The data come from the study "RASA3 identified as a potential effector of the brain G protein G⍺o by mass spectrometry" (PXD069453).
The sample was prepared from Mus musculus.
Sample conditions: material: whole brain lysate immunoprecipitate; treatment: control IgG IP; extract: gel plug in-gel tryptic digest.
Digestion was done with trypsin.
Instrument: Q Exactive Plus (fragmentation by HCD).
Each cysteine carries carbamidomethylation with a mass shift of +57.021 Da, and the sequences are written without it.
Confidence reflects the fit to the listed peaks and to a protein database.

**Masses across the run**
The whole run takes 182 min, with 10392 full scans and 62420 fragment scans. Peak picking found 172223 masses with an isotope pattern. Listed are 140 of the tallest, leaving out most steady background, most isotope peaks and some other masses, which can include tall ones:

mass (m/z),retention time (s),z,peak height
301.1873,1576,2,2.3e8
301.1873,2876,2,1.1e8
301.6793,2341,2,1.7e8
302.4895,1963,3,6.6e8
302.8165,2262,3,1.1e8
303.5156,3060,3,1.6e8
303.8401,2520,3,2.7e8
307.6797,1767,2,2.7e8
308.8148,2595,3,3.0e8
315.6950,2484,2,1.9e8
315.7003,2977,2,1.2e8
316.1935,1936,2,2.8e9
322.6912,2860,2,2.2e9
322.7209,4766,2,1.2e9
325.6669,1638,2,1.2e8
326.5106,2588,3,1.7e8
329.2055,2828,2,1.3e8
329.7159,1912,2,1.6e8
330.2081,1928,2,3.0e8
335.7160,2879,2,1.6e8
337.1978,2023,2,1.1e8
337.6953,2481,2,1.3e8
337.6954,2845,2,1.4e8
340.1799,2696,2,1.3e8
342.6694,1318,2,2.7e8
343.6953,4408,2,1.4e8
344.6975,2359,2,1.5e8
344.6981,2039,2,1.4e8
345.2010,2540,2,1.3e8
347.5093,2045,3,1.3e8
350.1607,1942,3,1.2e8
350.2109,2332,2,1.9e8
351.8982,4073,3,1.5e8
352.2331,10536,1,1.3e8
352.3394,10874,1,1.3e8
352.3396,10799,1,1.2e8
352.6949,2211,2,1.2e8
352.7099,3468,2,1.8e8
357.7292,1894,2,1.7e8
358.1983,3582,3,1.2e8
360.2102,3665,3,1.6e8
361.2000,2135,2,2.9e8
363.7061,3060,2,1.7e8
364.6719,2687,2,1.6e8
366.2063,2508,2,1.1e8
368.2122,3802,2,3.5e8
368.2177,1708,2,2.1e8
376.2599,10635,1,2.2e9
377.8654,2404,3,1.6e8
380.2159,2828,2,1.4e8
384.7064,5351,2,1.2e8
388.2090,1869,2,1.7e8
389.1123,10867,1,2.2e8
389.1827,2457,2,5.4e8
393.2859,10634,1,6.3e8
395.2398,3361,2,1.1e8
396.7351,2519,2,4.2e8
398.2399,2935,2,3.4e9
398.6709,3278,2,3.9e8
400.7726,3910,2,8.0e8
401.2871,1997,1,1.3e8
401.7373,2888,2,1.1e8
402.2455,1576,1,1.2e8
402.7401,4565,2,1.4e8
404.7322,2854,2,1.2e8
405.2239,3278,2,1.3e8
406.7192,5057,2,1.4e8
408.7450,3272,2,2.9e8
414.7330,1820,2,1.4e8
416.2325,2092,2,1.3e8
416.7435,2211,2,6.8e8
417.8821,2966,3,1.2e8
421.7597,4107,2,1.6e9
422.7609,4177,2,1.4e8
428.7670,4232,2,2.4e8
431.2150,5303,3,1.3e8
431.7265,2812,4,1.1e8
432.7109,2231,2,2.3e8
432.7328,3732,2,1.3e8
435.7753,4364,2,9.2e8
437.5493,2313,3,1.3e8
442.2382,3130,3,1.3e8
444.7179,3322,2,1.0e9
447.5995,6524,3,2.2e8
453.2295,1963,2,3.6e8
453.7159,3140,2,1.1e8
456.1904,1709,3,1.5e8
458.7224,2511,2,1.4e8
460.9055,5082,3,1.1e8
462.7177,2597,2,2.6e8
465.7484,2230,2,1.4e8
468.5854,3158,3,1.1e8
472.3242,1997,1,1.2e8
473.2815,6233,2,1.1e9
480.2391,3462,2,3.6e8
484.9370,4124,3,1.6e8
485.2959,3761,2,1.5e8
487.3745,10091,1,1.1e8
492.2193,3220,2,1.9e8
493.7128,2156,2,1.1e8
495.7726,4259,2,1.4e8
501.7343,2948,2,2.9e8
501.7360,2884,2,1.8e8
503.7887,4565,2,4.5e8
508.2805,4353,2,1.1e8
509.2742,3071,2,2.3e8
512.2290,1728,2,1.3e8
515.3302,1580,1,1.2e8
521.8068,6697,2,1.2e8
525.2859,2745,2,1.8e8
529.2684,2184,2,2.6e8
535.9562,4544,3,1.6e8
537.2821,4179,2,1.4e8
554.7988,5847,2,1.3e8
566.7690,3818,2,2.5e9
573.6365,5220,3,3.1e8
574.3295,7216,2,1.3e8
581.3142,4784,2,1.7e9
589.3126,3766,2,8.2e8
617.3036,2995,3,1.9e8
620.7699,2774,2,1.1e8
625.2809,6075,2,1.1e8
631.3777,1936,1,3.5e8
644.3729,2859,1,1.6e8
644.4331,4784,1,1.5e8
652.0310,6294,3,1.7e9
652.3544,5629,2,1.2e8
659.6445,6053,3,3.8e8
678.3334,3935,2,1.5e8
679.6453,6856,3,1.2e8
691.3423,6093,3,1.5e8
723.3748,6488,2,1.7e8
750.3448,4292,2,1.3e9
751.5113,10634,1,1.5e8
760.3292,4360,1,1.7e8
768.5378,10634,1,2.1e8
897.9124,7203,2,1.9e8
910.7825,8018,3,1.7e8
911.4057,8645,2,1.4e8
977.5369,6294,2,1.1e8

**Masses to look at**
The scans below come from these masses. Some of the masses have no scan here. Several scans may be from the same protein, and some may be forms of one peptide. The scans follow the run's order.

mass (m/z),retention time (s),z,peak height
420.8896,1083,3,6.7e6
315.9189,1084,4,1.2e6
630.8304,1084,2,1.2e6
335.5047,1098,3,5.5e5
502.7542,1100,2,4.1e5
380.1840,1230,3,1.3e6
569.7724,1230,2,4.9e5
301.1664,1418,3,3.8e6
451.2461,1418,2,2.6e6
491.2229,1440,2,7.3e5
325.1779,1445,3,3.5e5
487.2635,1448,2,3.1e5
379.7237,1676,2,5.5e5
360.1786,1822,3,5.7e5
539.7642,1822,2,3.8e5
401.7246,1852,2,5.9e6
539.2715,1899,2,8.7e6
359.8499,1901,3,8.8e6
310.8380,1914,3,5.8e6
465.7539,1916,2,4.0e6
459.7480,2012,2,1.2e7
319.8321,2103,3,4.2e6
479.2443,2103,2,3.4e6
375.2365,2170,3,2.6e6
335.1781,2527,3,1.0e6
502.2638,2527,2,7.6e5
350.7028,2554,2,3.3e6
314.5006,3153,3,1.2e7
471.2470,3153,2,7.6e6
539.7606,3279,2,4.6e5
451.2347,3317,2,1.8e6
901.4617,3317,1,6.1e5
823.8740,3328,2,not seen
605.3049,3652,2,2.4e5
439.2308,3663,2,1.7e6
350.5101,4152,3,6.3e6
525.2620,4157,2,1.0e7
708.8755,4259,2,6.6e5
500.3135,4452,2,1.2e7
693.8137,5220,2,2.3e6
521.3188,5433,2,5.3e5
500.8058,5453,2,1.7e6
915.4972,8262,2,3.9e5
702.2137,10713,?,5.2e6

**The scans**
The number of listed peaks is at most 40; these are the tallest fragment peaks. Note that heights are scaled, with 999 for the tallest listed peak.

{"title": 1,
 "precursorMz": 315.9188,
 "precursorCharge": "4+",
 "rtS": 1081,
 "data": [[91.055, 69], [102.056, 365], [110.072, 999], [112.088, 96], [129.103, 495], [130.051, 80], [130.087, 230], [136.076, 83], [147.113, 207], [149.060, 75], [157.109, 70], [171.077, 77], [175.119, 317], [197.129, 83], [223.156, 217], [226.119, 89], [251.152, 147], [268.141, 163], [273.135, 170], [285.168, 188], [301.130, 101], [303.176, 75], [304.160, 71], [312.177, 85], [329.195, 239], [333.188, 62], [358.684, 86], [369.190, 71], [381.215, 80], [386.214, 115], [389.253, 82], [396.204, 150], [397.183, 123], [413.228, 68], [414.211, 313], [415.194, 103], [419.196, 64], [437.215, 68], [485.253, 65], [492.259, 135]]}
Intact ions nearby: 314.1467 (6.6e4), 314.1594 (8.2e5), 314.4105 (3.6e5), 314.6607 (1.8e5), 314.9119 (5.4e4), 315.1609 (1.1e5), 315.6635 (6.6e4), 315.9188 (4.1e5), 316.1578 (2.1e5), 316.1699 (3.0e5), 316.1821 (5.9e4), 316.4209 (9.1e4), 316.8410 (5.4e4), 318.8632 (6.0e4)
Annotation: 129.103: y1-H2O, 102.056: imm E, 414.211: b3, 130.087: y1-NH3, 147.113: y1, 285.168: b2, 268.141: b2-NH3, 396.204: b3-H2O, 397.183: b3-NH3, 386.214: a3, 112.088: imm R-NH3, 358.684: y6-H2O 2+, 389.253: y3
Rank 1: RQELESENKK - 90%

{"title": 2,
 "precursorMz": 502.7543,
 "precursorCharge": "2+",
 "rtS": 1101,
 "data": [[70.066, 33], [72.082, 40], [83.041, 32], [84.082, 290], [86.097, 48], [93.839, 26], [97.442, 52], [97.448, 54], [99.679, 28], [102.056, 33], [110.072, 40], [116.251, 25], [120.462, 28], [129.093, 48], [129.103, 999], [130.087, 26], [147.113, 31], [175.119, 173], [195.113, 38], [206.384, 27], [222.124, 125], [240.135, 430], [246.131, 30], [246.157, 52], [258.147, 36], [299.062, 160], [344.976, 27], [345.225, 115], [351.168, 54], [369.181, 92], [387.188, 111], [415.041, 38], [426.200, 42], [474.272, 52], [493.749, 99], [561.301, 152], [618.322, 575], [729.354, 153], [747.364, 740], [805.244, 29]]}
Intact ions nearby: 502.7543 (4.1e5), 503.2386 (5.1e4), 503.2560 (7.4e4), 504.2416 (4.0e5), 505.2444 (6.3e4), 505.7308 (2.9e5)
Annotation: 747.364: y7, 618.322: y6, 240.135: b2-H2O, 84.082: imm K-NH3, 175.119: y1, 729.354: y7-H2O, 561.301: y5, 345.225: y3, 387.188: b3, 493.749: p-H2O 2+, 369.181: b3-H2O, 246.157: y2, 474.272: y4, 426.200: b4-H2O, 72.082: imm V, 258.147: b2, 102.056: a1
Rank 1: EKEGSEVAR - 99%

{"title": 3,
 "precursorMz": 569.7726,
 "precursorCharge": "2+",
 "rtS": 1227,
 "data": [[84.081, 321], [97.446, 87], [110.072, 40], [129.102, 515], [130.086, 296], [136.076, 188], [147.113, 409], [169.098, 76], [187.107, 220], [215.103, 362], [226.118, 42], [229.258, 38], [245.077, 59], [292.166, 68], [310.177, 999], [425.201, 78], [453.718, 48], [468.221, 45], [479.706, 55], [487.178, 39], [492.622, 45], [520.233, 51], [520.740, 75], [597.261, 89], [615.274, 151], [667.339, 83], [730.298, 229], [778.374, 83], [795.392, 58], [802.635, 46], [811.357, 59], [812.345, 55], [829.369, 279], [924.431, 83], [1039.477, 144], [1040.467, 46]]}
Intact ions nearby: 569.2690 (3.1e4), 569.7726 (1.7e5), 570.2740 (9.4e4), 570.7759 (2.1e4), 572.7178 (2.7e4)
Annotation: 310.177: y2, 129.102: y1-H2O, 147.113: y1, 215.103: b2, 84.081: imm K-NH3, 130.086: y1-NH3, 829.369: b7, 187.107: a2, 136.076: imm Y, 1039.477: y8, 667.339: y5, 924.431: y7, 778.374: y6-NH3, 425.201: y3, 292.166: y2-H2O, 811.357: b7-H2O, 245.077: int DE, 795.392: y6, 812.345: b7-NH3, 520.233: y8 2+, 453.718: y7-H2O 2+, 487.178: int DEQN
Rank 1: VDEQNKDYK - 99%

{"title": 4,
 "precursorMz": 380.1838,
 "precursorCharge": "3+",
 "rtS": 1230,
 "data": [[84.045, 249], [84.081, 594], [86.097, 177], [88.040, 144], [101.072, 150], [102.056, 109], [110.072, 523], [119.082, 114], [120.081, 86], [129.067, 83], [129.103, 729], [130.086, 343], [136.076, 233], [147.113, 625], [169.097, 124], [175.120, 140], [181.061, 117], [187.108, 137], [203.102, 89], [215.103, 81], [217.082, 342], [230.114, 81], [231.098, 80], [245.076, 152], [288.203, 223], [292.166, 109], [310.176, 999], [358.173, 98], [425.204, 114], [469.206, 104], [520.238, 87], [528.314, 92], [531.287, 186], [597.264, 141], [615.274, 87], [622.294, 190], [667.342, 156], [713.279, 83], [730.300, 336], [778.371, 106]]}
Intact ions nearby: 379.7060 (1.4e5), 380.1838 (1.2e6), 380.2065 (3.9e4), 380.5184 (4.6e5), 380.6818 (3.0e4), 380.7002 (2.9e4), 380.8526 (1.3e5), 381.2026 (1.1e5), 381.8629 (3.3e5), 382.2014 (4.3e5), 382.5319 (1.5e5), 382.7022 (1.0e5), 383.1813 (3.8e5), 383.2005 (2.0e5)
The same neutral mass as scan 3, at another charge and at about the same time. Recurring here: that scan's b2, y1, y2, y3, y5 and y8 2+.
Annotation: 310.176: y2, 129.103: y1-H2O, 147.113: y1, 84.081: imm K-NH3, 130.086: y1-NH3, 84.045: imm E-H2O, 136.076: imm Y, 667.342: y5, 101.072: imm Q, 88.040: imm D, 187.108: a2, 425.204: y3, 102.056: imm E, 292.166: y2-H2O, 778.371: y6-NH3, 358.173: int NKD, 520.238: y8 2+, 215.103: b2
Rank 1: VDEQNKDYK - 99%

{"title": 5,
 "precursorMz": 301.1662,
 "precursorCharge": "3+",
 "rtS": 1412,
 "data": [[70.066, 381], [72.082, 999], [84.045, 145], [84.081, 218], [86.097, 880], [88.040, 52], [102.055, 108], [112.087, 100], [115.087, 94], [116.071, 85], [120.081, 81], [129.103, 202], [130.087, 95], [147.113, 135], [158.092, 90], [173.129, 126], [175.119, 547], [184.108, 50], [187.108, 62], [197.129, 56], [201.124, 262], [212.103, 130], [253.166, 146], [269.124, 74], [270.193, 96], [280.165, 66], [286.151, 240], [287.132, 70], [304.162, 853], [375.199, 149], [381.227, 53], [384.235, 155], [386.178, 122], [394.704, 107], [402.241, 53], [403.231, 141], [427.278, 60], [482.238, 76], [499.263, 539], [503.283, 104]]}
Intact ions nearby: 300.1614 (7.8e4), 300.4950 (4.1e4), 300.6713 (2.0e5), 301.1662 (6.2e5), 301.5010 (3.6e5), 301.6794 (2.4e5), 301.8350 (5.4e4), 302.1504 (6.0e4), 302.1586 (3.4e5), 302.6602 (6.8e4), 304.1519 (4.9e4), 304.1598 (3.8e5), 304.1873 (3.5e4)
Annotation: 72.082: imm V, 86.097: imm L/I, 304.162: y2, 175.119: y1, 499.263: b4, 286.151: y2-H2O, 384.235: b3, 253.166: b2-NH3, 84.045: imm E-H2O, 403.231: y3, 386.178: int RND, 102.055: imm E, 394.704: y6 2+, 112.087: imm R-NH3, 270.193: b2, 158.092: y1-NH3, 482.238: b4-NH3, 287.132: y2-NH3, 88.040: imm D, 184.108: b3-NH3 2+
Rank 1: LRNDVER - 99%

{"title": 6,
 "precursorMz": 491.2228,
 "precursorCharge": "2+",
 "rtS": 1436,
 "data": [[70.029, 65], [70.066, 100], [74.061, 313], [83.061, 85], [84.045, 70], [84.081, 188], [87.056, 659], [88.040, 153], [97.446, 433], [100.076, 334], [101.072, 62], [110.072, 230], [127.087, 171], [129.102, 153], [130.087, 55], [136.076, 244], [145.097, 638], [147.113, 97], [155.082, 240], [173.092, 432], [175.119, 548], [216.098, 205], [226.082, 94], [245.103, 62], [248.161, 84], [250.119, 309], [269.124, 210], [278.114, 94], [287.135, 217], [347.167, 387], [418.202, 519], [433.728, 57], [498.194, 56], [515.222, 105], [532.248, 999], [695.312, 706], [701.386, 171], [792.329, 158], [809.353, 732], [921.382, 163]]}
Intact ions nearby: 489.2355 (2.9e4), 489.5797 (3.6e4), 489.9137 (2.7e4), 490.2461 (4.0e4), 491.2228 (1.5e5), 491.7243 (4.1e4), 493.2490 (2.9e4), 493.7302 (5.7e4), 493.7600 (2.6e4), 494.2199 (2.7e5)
Annotation: no assignments
Rank 1: no confident match

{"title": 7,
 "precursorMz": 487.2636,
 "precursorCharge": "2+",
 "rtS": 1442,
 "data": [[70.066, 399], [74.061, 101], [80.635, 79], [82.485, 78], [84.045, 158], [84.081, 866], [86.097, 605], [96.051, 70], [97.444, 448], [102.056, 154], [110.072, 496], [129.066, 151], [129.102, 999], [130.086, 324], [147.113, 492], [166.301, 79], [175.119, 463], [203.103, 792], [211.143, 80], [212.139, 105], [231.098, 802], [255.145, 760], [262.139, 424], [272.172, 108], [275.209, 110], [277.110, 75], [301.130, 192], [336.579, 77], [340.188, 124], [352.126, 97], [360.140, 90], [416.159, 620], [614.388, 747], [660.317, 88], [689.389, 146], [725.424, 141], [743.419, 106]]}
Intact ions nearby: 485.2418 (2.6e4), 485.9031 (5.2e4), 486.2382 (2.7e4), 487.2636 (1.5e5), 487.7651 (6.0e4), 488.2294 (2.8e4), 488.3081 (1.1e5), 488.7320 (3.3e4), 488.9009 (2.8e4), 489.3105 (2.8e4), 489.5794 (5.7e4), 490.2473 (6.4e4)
Annotation: 129.102: y1-H2O, 84.081: imm K-NH3, 231.098: b2, 203.103: a2, 614.388: y5, 86.097: imm L/I, 147.113: y1, 70.066: imm P, 130.086: y1-NH3, 84.045: imm E-H2O, 102.056: imm E, 725.424: y6-H2O, 340.188: int EPI, 275.209: y2, 74.061: a1, 360.140: b3, 211.143: int PI
Rank 1: TEEPIEKK - 98%

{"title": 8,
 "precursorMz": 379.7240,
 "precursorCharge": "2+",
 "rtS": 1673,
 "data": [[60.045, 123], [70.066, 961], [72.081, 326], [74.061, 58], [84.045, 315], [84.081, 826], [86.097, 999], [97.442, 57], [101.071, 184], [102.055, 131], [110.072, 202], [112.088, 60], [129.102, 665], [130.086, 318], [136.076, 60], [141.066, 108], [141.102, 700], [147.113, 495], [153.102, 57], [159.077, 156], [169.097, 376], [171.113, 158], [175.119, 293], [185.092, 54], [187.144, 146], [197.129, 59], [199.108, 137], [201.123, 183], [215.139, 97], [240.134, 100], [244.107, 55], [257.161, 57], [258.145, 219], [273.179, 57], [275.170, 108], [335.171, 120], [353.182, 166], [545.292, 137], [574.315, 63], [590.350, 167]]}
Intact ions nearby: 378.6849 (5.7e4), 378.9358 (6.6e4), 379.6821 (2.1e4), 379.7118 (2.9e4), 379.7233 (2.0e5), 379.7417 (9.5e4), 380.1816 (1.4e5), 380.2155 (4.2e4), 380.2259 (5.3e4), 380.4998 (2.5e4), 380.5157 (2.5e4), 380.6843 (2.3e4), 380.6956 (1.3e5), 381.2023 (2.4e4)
Annotation: 86.097: imm L/I, 70.066: a1, 84.081: imm K-NH3, 141.102: a2, 129.102: y1-H2O, 147.113: y1, 169.097: b2, 130.086: y1-NH3, 84.045: imm Q-NH3, 258.145: y2-NH3, 101.071: imm Q, 590.350: y5, 353.182: b4-H2O, 187.144: int TI-CO, 275.170: y2, 215.139: int TI, 197.129: int TI-H2O, 74.061: imm T, 257.161: y2-H2O
Rank 1: (+26.02)-AATTIQK - 85%; alternatively another sequence or form - 15%

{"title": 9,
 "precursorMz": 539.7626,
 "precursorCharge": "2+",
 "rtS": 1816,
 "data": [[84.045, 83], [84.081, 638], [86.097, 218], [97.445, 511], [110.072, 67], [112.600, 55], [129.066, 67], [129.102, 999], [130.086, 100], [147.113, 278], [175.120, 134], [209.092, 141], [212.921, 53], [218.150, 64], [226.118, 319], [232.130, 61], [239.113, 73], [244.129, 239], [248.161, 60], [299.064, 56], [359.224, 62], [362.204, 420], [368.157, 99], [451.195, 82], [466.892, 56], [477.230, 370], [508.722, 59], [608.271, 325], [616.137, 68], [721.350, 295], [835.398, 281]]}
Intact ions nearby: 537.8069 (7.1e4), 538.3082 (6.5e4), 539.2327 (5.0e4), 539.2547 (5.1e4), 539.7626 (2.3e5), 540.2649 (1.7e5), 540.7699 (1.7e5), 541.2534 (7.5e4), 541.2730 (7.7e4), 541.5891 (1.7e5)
Annotation: 129.102: y1-H2O, 84.081: imm K-NH3, 362.204: y4, 477.230: y5, 608.271: y6, 226.118: b2-H2O, 721.350: y7, 835.398: y8, 147.113: y1, 244.129: b2, 86.097: imm L/I, 130.086: y1-NH3, 129.066: int GA, 218.150: y2
Rank 1: DKNLMN(+0.98)SGAK - 98%

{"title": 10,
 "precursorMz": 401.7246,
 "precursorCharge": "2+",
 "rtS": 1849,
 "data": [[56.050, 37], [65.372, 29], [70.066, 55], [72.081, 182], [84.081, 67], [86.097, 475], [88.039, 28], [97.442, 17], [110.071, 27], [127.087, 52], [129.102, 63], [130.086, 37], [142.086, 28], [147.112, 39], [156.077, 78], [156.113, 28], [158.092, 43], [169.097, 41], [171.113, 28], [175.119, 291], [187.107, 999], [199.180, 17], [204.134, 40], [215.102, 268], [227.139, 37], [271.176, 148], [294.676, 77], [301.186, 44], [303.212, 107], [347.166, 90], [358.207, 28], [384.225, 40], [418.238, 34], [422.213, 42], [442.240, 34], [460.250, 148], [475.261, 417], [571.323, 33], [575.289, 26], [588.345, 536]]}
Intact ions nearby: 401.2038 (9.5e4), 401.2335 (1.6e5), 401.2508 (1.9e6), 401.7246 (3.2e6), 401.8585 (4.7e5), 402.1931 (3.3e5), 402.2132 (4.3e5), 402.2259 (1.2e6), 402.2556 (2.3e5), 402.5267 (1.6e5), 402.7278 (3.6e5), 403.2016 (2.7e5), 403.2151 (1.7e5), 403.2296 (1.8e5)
Annotation: 187.107: a2, 588.345: y5, 86.097: imm L/I, 475.261: y4, 215.102: b2, 72.081: imm V, 303.212: y2, 294.676: y5 2+, 84.081: imm K-NH3, 129.102: y1-H2O, 147.112: y1, 130.086: y1-NH3, 418.238: y3, 442.240: int LGDR, 571.323: y5-NH3, 171.113: int LG, 88.039: a1
Rank 1: DVLGDRK - 99%

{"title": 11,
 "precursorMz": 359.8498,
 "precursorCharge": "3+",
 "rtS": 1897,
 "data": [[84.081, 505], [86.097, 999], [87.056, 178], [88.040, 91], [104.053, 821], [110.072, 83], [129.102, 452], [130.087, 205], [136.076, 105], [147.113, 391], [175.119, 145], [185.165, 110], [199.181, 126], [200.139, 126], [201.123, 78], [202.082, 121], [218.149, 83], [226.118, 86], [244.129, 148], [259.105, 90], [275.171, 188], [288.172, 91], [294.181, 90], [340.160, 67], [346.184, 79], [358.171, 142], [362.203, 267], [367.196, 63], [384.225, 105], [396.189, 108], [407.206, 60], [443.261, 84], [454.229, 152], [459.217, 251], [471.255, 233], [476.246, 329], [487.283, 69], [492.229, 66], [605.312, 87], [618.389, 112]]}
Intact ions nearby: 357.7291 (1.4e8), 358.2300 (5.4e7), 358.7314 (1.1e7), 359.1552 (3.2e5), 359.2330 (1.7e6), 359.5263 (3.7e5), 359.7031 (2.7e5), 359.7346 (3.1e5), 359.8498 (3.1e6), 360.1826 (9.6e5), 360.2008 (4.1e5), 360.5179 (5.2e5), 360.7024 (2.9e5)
Against scan 9, the neutral mass is about 0.98 Da lighter. The peaks in common include scan 9's b2, y1, y2 and y4. Moved by the same mass: that scan's y5 to 476.246.
Annotation: 86.097: imm L/I, 104.053: imm M, 84.081: imm K-NH3, 129.102: y1-H2O, 147.113: y1, 476.246: y5, 362.203: y4, 459.217: y5-NH3, 471.255: b4, 130.087: y1-NH3, 275.171: y3, 87.056: imm N, 454.229: b4-NH3, 244.129: b2, 358.171: b3, 200.139: y2-H2O, 202.082: int NS, 88.040: a1, 259.105: int NSG, 226.118: b2-H2O, 443.261: a4, 218.149: y2, 201.123: y2-NH3, 340.160: b3-H2O
Rank 1: DKNLMNSGAK - 99%

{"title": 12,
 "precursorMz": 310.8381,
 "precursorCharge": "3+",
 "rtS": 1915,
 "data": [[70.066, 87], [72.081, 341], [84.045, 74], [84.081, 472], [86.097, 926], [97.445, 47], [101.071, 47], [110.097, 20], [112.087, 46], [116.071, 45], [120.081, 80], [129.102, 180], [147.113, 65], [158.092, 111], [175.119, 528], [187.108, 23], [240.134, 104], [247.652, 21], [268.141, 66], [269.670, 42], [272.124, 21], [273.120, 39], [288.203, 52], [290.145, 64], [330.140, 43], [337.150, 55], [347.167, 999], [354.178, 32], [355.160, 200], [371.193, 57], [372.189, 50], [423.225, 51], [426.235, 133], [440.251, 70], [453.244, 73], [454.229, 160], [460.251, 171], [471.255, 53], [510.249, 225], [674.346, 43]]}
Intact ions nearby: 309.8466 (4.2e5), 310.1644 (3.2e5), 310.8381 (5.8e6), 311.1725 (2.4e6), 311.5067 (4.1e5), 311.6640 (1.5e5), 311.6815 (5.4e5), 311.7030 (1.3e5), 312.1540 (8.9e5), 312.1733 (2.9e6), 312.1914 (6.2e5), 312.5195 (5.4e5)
Annotation: 347.167: y3, 86.097: imm L/I, 175.119: y1, 84.081: imm K-NH3, 72.081: imm V, 355.160: b3-NH3, 460.251: y4, 454.229: b4-NH3, 158.092: y1-NH3, 240.134: b2-NH3, 120.081: b2-H2O 2+, 84.045: imm Q-NH3, 453.244: b4-H2O, 290.145: y2, 471.255: b4, 372.189: b3, 101.071: a1, 112.087: imm R-NH3, 674.346: y6, 330.140: y3-NH3, 273.120: y2-NH3, 354.178: b3-H2O
Rank 1: QKDVLGDR - 99%

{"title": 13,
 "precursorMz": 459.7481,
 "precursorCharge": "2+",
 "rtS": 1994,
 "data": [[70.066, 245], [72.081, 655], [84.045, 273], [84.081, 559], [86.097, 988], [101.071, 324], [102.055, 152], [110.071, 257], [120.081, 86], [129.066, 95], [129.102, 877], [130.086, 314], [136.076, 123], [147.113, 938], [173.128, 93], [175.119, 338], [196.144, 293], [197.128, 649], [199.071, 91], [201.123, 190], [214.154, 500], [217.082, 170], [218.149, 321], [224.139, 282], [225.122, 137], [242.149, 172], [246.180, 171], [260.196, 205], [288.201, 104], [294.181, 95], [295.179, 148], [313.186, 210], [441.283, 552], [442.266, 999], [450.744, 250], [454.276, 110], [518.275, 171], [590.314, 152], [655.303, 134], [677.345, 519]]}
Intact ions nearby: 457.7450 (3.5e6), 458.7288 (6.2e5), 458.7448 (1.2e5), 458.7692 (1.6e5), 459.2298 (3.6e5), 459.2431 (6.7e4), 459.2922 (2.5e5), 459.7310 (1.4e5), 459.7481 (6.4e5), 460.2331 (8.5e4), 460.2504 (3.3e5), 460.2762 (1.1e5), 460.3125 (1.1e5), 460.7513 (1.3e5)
Annotation: 86.097: imm L/I, 147.113: y1, 129.102: y1-H2O, 72.081: imm V, 84.081: imm K-NH3, 677.345: y6, 214.154: a2, 101.071: a1, 130.086: y1-NH3, 224.139: b2-H2O, 84.045: imm E-H2O, 450.744: p-H2O 2+, 201.123: int LS, 242.149: b2, 246.180: y2, 217.082: int SE, 590.314: y5, 102.055: imm E, 225.122: b2-NH3, 655.303: b6-H2O, 173.128: int LS-CO, 199.071: int SE-H2O
Rank 1: QLSESQVK - 95%

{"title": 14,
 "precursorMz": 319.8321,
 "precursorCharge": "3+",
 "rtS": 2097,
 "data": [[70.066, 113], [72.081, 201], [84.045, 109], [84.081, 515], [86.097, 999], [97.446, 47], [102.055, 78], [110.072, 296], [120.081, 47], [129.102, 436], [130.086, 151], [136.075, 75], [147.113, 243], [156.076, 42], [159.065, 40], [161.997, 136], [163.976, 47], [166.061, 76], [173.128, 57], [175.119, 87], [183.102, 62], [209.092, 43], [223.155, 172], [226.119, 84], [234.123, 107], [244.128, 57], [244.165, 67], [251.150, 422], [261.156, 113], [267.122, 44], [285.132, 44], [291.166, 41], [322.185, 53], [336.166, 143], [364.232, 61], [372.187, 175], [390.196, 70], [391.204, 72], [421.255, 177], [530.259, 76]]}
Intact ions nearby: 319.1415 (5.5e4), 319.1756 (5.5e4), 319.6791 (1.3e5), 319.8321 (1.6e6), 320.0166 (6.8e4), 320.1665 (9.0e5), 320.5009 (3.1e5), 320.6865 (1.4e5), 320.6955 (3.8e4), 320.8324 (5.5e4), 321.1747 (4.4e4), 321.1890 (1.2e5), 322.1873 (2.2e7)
Annotation: 86.097: imm L/I, 84.081: imm K-NH3, 129.102: y1-H2O, 251.150: b2, 110.072: imm H, 147.113: y1, 421.255: b4, 372.187: y3-H2O, 223.155: a2, 130.086: y1-NH3, 261.156: y2, 84.045: imm E-H2O, 102.055: imm E, 530.259: y5-CH4SO, 390.196: y3, 364.232: b3, 244.128: y2-NH3
Rank 1: LHIGM(+15.99)ENK - 99%

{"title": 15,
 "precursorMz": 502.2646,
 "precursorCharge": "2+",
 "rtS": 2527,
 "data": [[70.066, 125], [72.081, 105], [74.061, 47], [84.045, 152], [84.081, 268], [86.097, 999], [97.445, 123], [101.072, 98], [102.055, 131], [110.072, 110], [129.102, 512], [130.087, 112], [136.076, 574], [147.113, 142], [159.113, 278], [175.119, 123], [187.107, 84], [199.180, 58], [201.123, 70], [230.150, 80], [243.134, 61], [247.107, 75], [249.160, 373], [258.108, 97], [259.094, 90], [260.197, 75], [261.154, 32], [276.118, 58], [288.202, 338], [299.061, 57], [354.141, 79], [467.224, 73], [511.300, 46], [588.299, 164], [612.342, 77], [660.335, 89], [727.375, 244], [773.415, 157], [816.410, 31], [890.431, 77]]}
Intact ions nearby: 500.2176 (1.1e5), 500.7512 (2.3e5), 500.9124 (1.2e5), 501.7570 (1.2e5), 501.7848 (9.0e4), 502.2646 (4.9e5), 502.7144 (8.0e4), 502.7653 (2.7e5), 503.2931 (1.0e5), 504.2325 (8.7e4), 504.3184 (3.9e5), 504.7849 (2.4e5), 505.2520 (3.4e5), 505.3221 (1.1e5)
Annotation: 86.097: imm L/I, 136.076: imm Y, 129.102: y1-H2O, 249.160: a2, 84.081: imm K-NH3, 727.375: y6, 147.113: y1, 130.087: y1-NH3, 110.072: imm H, 354.141: int N(+0.98)TH, 612.342: y5, 890.431: y7, 467.224: int N(+0.98)THL, 74.061: imm T, 511.300: y4, 261.154: y2
Rank 1: LYN(+0.98)THLNK - 95%

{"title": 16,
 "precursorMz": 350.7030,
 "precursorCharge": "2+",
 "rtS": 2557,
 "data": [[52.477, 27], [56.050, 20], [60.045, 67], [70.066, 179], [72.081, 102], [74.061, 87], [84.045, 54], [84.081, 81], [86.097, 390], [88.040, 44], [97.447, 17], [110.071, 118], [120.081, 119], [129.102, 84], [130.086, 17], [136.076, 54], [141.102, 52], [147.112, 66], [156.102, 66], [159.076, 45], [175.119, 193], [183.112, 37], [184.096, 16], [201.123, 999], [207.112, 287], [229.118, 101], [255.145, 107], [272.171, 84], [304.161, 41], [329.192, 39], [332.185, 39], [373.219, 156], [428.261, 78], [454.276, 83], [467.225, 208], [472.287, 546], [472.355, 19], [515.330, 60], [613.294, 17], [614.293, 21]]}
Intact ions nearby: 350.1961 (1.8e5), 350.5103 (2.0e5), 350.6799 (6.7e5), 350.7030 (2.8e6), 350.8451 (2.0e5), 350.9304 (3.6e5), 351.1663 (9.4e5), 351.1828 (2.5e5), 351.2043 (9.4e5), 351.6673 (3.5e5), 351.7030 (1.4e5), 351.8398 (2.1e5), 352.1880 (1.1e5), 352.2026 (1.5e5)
Annotation: no assignments
Rank 1: unidentified

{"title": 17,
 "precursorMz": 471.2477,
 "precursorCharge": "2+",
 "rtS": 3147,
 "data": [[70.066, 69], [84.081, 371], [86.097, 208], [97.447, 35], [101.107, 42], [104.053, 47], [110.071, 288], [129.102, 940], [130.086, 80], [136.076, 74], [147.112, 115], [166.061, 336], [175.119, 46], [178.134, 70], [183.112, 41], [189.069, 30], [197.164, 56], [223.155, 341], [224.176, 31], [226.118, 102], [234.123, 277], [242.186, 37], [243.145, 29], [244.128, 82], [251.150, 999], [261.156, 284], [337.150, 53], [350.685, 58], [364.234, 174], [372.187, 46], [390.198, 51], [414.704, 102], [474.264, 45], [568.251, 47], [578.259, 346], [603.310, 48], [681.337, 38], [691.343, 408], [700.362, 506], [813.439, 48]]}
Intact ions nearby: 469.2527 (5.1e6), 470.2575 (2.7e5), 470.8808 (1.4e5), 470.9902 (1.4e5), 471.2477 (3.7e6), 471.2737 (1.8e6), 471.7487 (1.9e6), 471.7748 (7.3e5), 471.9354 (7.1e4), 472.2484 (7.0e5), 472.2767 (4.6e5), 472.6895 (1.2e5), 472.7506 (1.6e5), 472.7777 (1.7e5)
Relative to scan 14, the neutral mass is about 15.99 Da lighter. The peaks in common include scan 14's b2, b3, y1, y2 and y3.
Annotation: 251.150: b2, 129.102: y1-H2O, 691.343: y6, 84.081: imm K-NH3, 578.259: y5, 223.155: a2, 110.071: imm H, 261.156: y2, 86.097: imm L/I, 364.234: b3, 147.112: y1, 414.704: y7 2+, 244.128: y2-NH3, 130.086: y1-NH3, 390.198: y3, 104.053: imm M, 372.187: y3-H2O, 101.107: imm K, 681.337: b6, 189.069: int GM, 243.145: y2-H2O
Rank 1: LHIGMENK - 99%

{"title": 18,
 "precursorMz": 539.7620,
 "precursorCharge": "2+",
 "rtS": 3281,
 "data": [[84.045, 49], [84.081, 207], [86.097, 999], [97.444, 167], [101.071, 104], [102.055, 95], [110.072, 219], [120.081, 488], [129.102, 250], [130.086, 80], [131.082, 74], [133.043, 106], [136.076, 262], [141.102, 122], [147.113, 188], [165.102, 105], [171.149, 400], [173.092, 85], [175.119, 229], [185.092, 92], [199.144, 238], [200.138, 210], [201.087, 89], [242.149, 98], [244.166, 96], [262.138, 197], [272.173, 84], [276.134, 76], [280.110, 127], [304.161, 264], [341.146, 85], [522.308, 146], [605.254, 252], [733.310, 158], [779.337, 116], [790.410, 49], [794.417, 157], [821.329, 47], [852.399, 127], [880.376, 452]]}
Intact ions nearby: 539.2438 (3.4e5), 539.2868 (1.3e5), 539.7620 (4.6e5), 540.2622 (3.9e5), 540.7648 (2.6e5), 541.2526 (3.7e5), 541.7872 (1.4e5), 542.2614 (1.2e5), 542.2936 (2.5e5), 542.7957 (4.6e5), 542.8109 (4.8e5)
Annotation: 120.081: imm F, 880.376: y7, 171.149: a2, 304.161: y2, 605.254: y5, 199.144: b2, 175.119: y1, 733.310: y6, 101.071: imm Q, 102.055: imm E, 84.045: imm E-H2O
Rank 1: VVFQADDER - 99%

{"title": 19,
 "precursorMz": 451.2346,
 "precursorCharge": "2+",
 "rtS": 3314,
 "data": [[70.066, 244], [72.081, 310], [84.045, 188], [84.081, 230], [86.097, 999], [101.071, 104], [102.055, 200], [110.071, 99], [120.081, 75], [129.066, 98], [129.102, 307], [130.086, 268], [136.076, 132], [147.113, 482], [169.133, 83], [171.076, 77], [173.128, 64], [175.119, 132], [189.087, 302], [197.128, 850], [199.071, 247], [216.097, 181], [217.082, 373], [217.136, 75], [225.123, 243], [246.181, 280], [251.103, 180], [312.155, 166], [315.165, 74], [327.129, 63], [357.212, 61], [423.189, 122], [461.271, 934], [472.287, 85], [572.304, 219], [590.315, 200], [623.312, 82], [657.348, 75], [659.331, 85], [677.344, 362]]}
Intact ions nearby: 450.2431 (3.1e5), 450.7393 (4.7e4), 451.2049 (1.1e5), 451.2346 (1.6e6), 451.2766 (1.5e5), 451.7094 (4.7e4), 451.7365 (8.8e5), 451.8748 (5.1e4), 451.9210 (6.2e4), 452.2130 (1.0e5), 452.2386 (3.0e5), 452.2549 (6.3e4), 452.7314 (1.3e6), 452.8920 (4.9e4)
Compared with scan 13, this peptide measures about 17.03 Da lighter. Recurring here: scan 13's y1, y2, y5 and y6. Shifted by that mass: that scan's b2 to 225.123.
Annotation: 86.097: imm L/I, 461.271: y4, 197.128: a2, 147.113: y1, 217.082: int SE, 677.344: y6, 72.081: imm V, 129.102: y1-H2O, 189.087: int SE-CO, 246.181: y2, 130.086: y1-NH3, 199.071: int SE-H2O, 225.123: b2, 84.081: imm K-NH3, 572.304: y5-H2O, 590.315: y5, 102.055: imm E, 84.045: a1, 216.097: int SQ, 312.155: b3, 423.189: b4-H2O, 101.071: imm Q, 659.331: y6-H2O, 315.165: int SQV, 357.212: y3-NH3
Rank 1: (-17.03)-QLSESQVK - 99%

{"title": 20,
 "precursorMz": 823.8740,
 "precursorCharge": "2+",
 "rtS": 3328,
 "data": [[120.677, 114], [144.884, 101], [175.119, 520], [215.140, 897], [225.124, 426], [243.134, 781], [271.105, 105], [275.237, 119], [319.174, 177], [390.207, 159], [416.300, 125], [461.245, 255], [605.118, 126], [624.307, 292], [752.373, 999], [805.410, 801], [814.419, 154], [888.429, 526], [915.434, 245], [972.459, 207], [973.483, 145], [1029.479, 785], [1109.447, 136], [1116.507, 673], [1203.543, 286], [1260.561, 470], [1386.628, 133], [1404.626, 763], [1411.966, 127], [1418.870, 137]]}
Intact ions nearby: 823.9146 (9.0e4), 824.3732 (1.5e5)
Annotation: 752.373: y8, 215.140: a2, 1029.479: y11, 243.134: b2, 1404.626: y16, 1116.507: y12, 175.119: y1, 1260.561: y14, 225.124: b2-H2O, 624.307: y6, 1203.543: y13, 461.245: y5, 915.434: y9, 972.459: y10, 319.174: y3, 390.207: y4
Rank 1: LESGGSSGGYGAYAAGSR - 99%

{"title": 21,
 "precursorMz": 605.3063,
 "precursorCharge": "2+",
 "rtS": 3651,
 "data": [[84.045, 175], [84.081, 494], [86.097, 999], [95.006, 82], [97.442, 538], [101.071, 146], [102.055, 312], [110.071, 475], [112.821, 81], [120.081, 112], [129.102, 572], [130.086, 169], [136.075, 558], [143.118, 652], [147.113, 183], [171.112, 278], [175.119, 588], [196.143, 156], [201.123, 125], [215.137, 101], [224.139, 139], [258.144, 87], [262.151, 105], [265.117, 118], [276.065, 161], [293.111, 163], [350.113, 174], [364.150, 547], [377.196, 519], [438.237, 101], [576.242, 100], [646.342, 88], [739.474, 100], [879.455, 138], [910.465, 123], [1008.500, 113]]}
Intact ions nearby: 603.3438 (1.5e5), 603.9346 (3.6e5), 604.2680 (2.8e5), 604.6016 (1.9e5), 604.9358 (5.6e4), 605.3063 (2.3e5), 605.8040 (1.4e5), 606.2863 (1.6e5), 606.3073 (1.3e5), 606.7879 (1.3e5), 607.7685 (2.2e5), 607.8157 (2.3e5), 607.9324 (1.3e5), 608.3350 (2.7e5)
Annotation: no assignments
Rank 1: unassigned

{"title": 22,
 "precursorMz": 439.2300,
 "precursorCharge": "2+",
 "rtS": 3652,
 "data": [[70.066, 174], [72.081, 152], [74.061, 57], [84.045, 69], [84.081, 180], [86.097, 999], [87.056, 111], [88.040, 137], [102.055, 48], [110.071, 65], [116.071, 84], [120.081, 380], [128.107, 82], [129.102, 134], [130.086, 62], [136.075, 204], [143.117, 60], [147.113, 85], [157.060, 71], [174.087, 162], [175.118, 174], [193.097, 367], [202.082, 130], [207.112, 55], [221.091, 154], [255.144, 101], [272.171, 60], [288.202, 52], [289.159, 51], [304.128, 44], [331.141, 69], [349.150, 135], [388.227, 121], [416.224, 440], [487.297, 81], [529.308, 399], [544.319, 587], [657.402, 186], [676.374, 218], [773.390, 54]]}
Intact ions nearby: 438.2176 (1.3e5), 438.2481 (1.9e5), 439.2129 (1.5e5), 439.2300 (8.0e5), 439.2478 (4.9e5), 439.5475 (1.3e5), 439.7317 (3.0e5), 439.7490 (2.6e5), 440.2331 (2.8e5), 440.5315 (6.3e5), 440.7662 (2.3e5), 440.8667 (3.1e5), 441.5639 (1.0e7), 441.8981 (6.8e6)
Annotation: 86.097: imm L/I, 416.224: y4, 529.308: y5, 120.081: imm F, 676.374: y6, 175.118: y1, 70.066: imm P, 174.087: a2, 349.150: b3, 202.082: b2, 87.056: a1, 255.144: y2-NH3, 331.141: b3-H2O, 272.171: y2
Rank 1: NSFLGSPR - 99%

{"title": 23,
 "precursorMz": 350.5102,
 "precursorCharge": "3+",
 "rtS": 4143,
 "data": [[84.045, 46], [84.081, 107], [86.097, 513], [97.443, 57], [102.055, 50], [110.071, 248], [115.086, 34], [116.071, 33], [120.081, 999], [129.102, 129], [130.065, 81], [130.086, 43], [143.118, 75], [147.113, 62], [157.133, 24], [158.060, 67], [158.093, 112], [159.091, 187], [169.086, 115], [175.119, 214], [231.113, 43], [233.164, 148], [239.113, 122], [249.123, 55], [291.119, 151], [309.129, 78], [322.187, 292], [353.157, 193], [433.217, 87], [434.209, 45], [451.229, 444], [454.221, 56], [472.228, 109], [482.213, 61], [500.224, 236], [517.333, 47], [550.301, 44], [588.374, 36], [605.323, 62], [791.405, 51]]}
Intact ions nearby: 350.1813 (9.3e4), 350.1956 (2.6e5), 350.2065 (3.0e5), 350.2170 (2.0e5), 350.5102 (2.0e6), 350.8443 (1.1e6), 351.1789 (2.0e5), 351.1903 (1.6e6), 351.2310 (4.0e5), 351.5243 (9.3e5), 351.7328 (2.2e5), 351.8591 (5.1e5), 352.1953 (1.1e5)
Annotation: 120.081: imm F, 451.229: y3, 322.187: y2, 110.071: imm H, 500.224: b4, 175.119: y1, 353.157: b3, 239.113: b2, 158.093: y1-NH3, 472.228: a4, 433.217: y3-H2O, 482.213: b4-H2O, 102.055: imm E, 84.045: imm E-H2O, 550.301: y4
Rank 1: HTNFVEFR - 99%

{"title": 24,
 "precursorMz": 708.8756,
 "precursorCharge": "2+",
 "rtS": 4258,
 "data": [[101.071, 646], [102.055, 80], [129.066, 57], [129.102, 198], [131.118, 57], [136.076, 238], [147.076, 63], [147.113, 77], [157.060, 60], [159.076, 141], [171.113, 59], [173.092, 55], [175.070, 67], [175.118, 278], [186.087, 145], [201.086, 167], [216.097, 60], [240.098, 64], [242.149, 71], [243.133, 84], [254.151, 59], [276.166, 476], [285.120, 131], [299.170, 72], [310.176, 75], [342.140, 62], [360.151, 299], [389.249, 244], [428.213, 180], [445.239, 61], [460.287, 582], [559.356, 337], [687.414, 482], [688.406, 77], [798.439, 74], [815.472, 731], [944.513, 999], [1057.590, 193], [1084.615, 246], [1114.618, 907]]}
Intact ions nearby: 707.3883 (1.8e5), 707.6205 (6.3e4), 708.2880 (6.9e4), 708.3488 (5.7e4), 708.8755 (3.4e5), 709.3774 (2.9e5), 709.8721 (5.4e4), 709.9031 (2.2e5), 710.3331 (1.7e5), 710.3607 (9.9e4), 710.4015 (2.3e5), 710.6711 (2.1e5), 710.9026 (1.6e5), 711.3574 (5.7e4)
Annotation: 944.513: y8, 1114.618: y10, 815.472: y7, 101.071: imm Q, 460.287: y4, 687.414: y6, 276.166: y2, 559.356: y5, 360.151: b4, 175.118: y1, 389.249: y3, 1057.590: y9, 428.213: int QGLE, 186.087: int QG, 285.120: b3-H2O, 243.133: int LE, 102.055: imm E, 798.439: y7-NH3, 299.170: int QGL, 175.070: b2, 147.076: a2, 342.140: b4-H2O, 157.060: b2-H2O, 216.097: int SQ, 171.113: int GL
Rank 1: SSQGLEQQVAITR - 99%

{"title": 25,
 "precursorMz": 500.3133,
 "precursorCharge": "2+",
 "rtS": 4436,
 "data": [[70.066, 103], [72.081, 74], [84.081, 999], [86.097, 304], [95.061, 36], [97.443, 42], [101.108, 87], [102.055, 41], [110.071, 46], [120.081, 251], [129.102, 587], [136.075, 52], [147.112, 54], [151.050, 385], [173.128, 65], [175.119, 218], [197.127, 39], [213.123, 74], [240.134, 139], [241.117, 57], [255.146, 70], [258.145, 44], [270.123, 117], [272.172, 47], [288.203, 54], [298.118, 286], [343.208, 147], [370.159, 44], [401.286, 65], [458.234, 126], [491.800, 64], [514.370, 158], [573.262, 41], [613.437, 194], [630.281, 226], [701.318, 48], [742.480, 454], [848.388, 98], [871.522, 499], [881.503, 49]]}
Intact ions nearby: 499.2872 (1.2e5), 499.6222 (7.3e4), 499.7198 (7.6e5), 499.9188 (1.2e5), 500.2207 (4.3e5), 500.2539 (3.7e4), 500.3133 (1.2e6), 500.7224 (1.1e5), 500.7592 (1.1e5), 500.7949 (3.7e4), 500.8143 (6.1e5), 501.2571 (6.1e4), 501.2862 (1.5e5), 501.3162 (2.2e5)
Annotation: 84.081: imm K-NH3, 871.522: y7, 742.480: y6, 86.097: imm L/I, 175.119: y1, 613.437: y5, 514.370: y4, 240.134: b2-H2O, 101.108: a1, 72.081: imm V, 401.286: y3, 491.800: p-NH3 2+, 241.117: b2-NH3, 288.203: y2, 258.145: b2, 370.159: b3-NH3, 102.055: imm E
Rank 1: KEEVLILR - 99%

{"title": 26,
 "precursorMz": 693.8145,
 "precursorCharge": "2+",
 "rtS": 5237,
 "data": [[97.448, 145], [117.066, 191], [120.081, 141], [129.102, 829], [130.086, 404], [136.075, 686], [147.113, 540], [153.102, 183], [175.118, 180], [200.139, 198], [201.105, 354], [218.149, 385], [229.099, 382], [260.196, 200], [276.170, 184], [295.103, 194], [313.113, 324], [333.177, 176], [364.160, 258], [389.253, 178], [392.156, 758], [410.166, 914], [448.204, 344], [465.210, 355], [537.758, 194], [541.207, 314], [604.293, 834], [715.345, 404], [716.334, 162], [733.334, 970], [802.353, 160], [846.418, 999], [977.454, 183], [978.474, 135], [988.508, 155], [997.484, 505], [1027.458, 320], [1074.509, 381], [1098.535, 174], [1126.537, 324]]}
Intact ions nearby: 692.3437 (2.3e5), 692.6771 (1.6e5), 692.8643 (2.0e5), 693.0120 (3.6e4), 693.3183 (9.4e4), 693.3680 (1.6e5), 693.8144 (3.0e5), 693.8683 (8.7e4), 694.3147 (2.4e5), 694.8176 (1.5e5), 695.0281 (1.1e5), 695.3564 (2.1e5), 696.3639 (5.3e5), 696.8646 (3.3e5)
Annotation: 846.418: y8, 733.334: y7, 410.166: b5, 604.293: y6, 129.102: y1-H2O, 392.156: b5-H2O, 147.113: y1, 130.086: y1-NH3, 218.149: y2, 229.099: int PM, 1074.509: y10, 201.105: int PM-CO, 448.204: y4, 313.113: b4, 541.207: b6, 200.139: y2-H2O, 295.103: b4-H2O, 537.758: y10 2+, 977.454: y9, 333.177: y3
Rank 1: (-17.03)-QGGSPMIEGVDDAK - 99%

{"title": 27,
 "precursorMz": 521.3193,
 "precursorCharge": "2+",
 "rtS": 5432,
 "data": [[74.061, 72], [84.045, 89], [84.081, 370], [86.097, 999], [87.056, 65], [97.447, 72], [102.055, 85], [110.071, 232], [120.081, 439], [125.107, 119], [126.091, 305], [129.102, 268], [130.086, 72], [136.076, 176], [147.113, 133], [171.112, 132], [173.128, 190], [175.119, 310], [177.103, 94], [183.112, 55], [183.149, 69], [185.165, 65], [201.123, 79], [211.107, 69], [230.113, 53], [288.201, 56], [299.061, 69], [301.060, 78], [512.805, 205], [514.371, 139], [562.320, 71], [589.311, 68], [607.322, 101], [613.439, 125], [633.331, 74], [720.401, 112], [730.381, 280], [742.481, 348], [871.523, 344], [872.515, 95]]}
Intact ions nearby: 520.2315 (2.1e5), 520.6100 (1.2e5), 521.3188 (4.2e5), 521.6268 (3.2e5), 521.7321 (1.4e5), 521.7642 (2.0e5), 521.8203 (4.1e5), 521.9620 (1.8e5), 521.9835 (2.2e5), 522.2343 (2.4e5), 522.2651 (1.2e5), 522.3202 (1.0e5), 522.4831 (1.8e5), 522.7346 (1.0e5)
Against scan 25, this peptide measures about 42.01 Da heavier. Shared peaks include scan 25's y1, y2, y4, y5, y6 and y7.
Annotation: 86.097: imm L/I, 84.081: imm K-NH3, 742.481: y6, 871.523: y7, 175.119: y1, 512.805: p-NH3 2+, 514.371: y4, 171.112: b1, 613.439: y5, 84.045: imm E-H2O, 102.055: imm E, 288.201: y2
Rank 1: (+42.01)-KEEVLILR - 90%

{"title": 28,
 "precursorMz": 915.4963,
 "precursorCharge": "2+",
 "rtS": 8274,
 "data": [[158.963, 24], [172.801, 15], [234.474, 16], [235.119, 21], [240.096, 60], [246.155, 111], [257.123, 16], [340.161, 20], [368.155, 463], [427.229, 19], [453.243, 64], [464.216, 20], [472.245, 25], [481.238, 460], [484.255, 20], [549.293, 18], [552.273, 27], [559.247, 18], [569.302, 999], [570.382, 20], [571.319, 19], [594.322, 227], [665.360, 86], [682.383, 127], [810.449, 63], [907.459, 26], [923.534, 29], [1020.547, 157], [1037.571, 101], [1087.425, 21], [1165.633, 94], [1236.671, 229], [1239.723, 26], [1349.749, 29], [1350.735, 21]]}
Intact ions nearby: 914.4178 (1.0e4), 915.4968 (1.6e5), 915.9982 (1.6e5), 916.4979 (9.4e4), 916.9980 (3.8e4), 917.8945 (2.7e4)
Annotation: 569.302: y5, 368.155: b3, 481.238: b4, 1236.671: y11, 594.322: b5, 1020.547: b9, 682.383: y6, 246.155: y2, 1037.571: y9, 1165.633: y10, 665.360: b6, 453.243: a4, 810.449: y7, 240.096: b2, 923.534: y8, 1349.749: y12, 552.273: y5-NH3, 907.459: b8, 472.245: y4, 464.216: b4-NH3, 340.161: a3, 427.229: int LAQN, 257.123: int QQ
Rank 1: (-17.03)-QQQLLAQNLQLPPEAR - 99%

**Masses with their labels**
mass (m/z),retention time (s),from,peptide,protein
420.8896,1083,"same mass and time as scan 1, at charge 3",RQELESENKK,Myo5a (or a close relative)
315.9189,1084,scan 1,RQELESENKK,Myo5a (or a close relative)
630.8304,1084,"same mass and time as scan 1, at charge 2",RQELESENKK,Myo5a (or a close relative)
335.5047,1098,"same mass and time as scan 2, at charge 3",EKEGSEVAR,Vps53
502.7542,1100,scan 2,EKEGSEVAR,Vps53
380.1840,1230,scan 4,VDEQNKDYK,Myo5a
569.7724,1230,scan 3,VDEQNKDYK,Myo5a
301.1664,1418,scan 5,LRNDVER,Myo5a
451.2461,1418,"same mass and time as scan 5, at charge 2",LRNDVER,Myo5a
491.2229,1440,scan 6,unassigned,-
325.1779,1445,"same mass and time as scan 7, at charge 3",TEEPIEKK,Myo5a
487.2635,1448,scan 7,TEEPIEKK,Myo5a
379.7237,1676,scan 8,(+26.02)-AATTIQK,Myo5a
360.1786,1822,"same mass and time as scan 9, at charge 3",DKNLMN(+0.98)SGAK,Myo5a
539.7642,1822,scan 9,DKNLMN(+0.98)SGAK,Myo5a
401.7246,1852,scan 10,DVLGDRK,Myo5a
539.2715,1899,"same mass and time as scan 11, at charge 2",DKNLMNSGAK,Myo5a
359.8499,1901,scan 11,DKNLMNSGAK,Myo5a
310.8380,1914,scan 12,QKDVLGDR,Myo5a
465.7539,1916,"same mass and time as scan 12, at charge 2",QKDVLGDR,Myo5a
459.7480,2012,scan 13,QLSESQVK,Ppp2ca
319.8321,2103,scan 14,LHIGM(+15.99)ENK,Myo5a
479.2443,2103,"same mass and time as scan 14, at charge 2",LHIGM(+15.99)ENK,Myo5a
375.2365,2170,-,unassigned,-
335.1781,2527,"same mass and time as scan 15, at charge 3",LYN(+0.98)THLNK,Myo5a
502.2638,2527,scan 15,LYN(+0.98)THLNK,Myo5a
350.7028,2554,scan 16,unassigned,-
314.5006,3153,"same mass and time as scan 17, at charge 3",LHIGMENK,Myo5a
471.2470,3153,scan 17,LHIGMENK,Myo5a
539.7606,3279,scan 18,VVFQADDER,Myo5b
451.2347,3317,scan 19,(-17.03)-QLSESQVK,Ppp2ca
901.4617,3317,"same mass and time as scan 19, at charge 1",(-17.03)-QLSESQVK,Ppp2ca
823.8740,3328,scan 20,LESGGSSGGYGAYAAGSR,Shank1
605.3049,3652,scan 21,unassigned,-
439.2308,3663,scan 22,NSFLGSPR,Brsk1 (or a close relative)
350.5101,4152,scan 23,HTNFVEFR,Ap2s1
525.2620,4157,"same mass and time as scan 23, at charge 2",HTNFVEFR,Ap2s1
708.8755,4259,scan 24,SSQGLEQQVAITR,Ogdhl
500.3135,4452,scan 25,KEEVLILR,Myo5a (or a close relative)
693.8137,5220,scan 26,(-17.03)-QGGSPMIEGVDDAK,Myo5a
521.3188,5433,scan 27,(+42.01)-KEEVLILR,Myo5a (or a close relative)
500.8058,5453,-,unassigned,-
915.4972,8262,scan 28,(-17.03)-QQQLLAQNLQLPPEAR,Myo5a
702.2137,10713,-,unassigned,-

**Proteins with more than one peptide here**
- Scans 1, 3, 4, 5, 7, 8, 9, 10, 11, 12, 14, 15, 17, 25, 26, 27 and 28: 13 peptides of Unconventional myosin-Va (Myo5a, Q99104). These scans cover residues 290-303, 527-534, 716-724, 817-823, 921-928, 936-944, 964-970, 1140-1147, 1208-1217, 1263-1270, 1354-1369 and 1730-1739 of its 1853 residues. 2 of the peptides could also come from a close relative.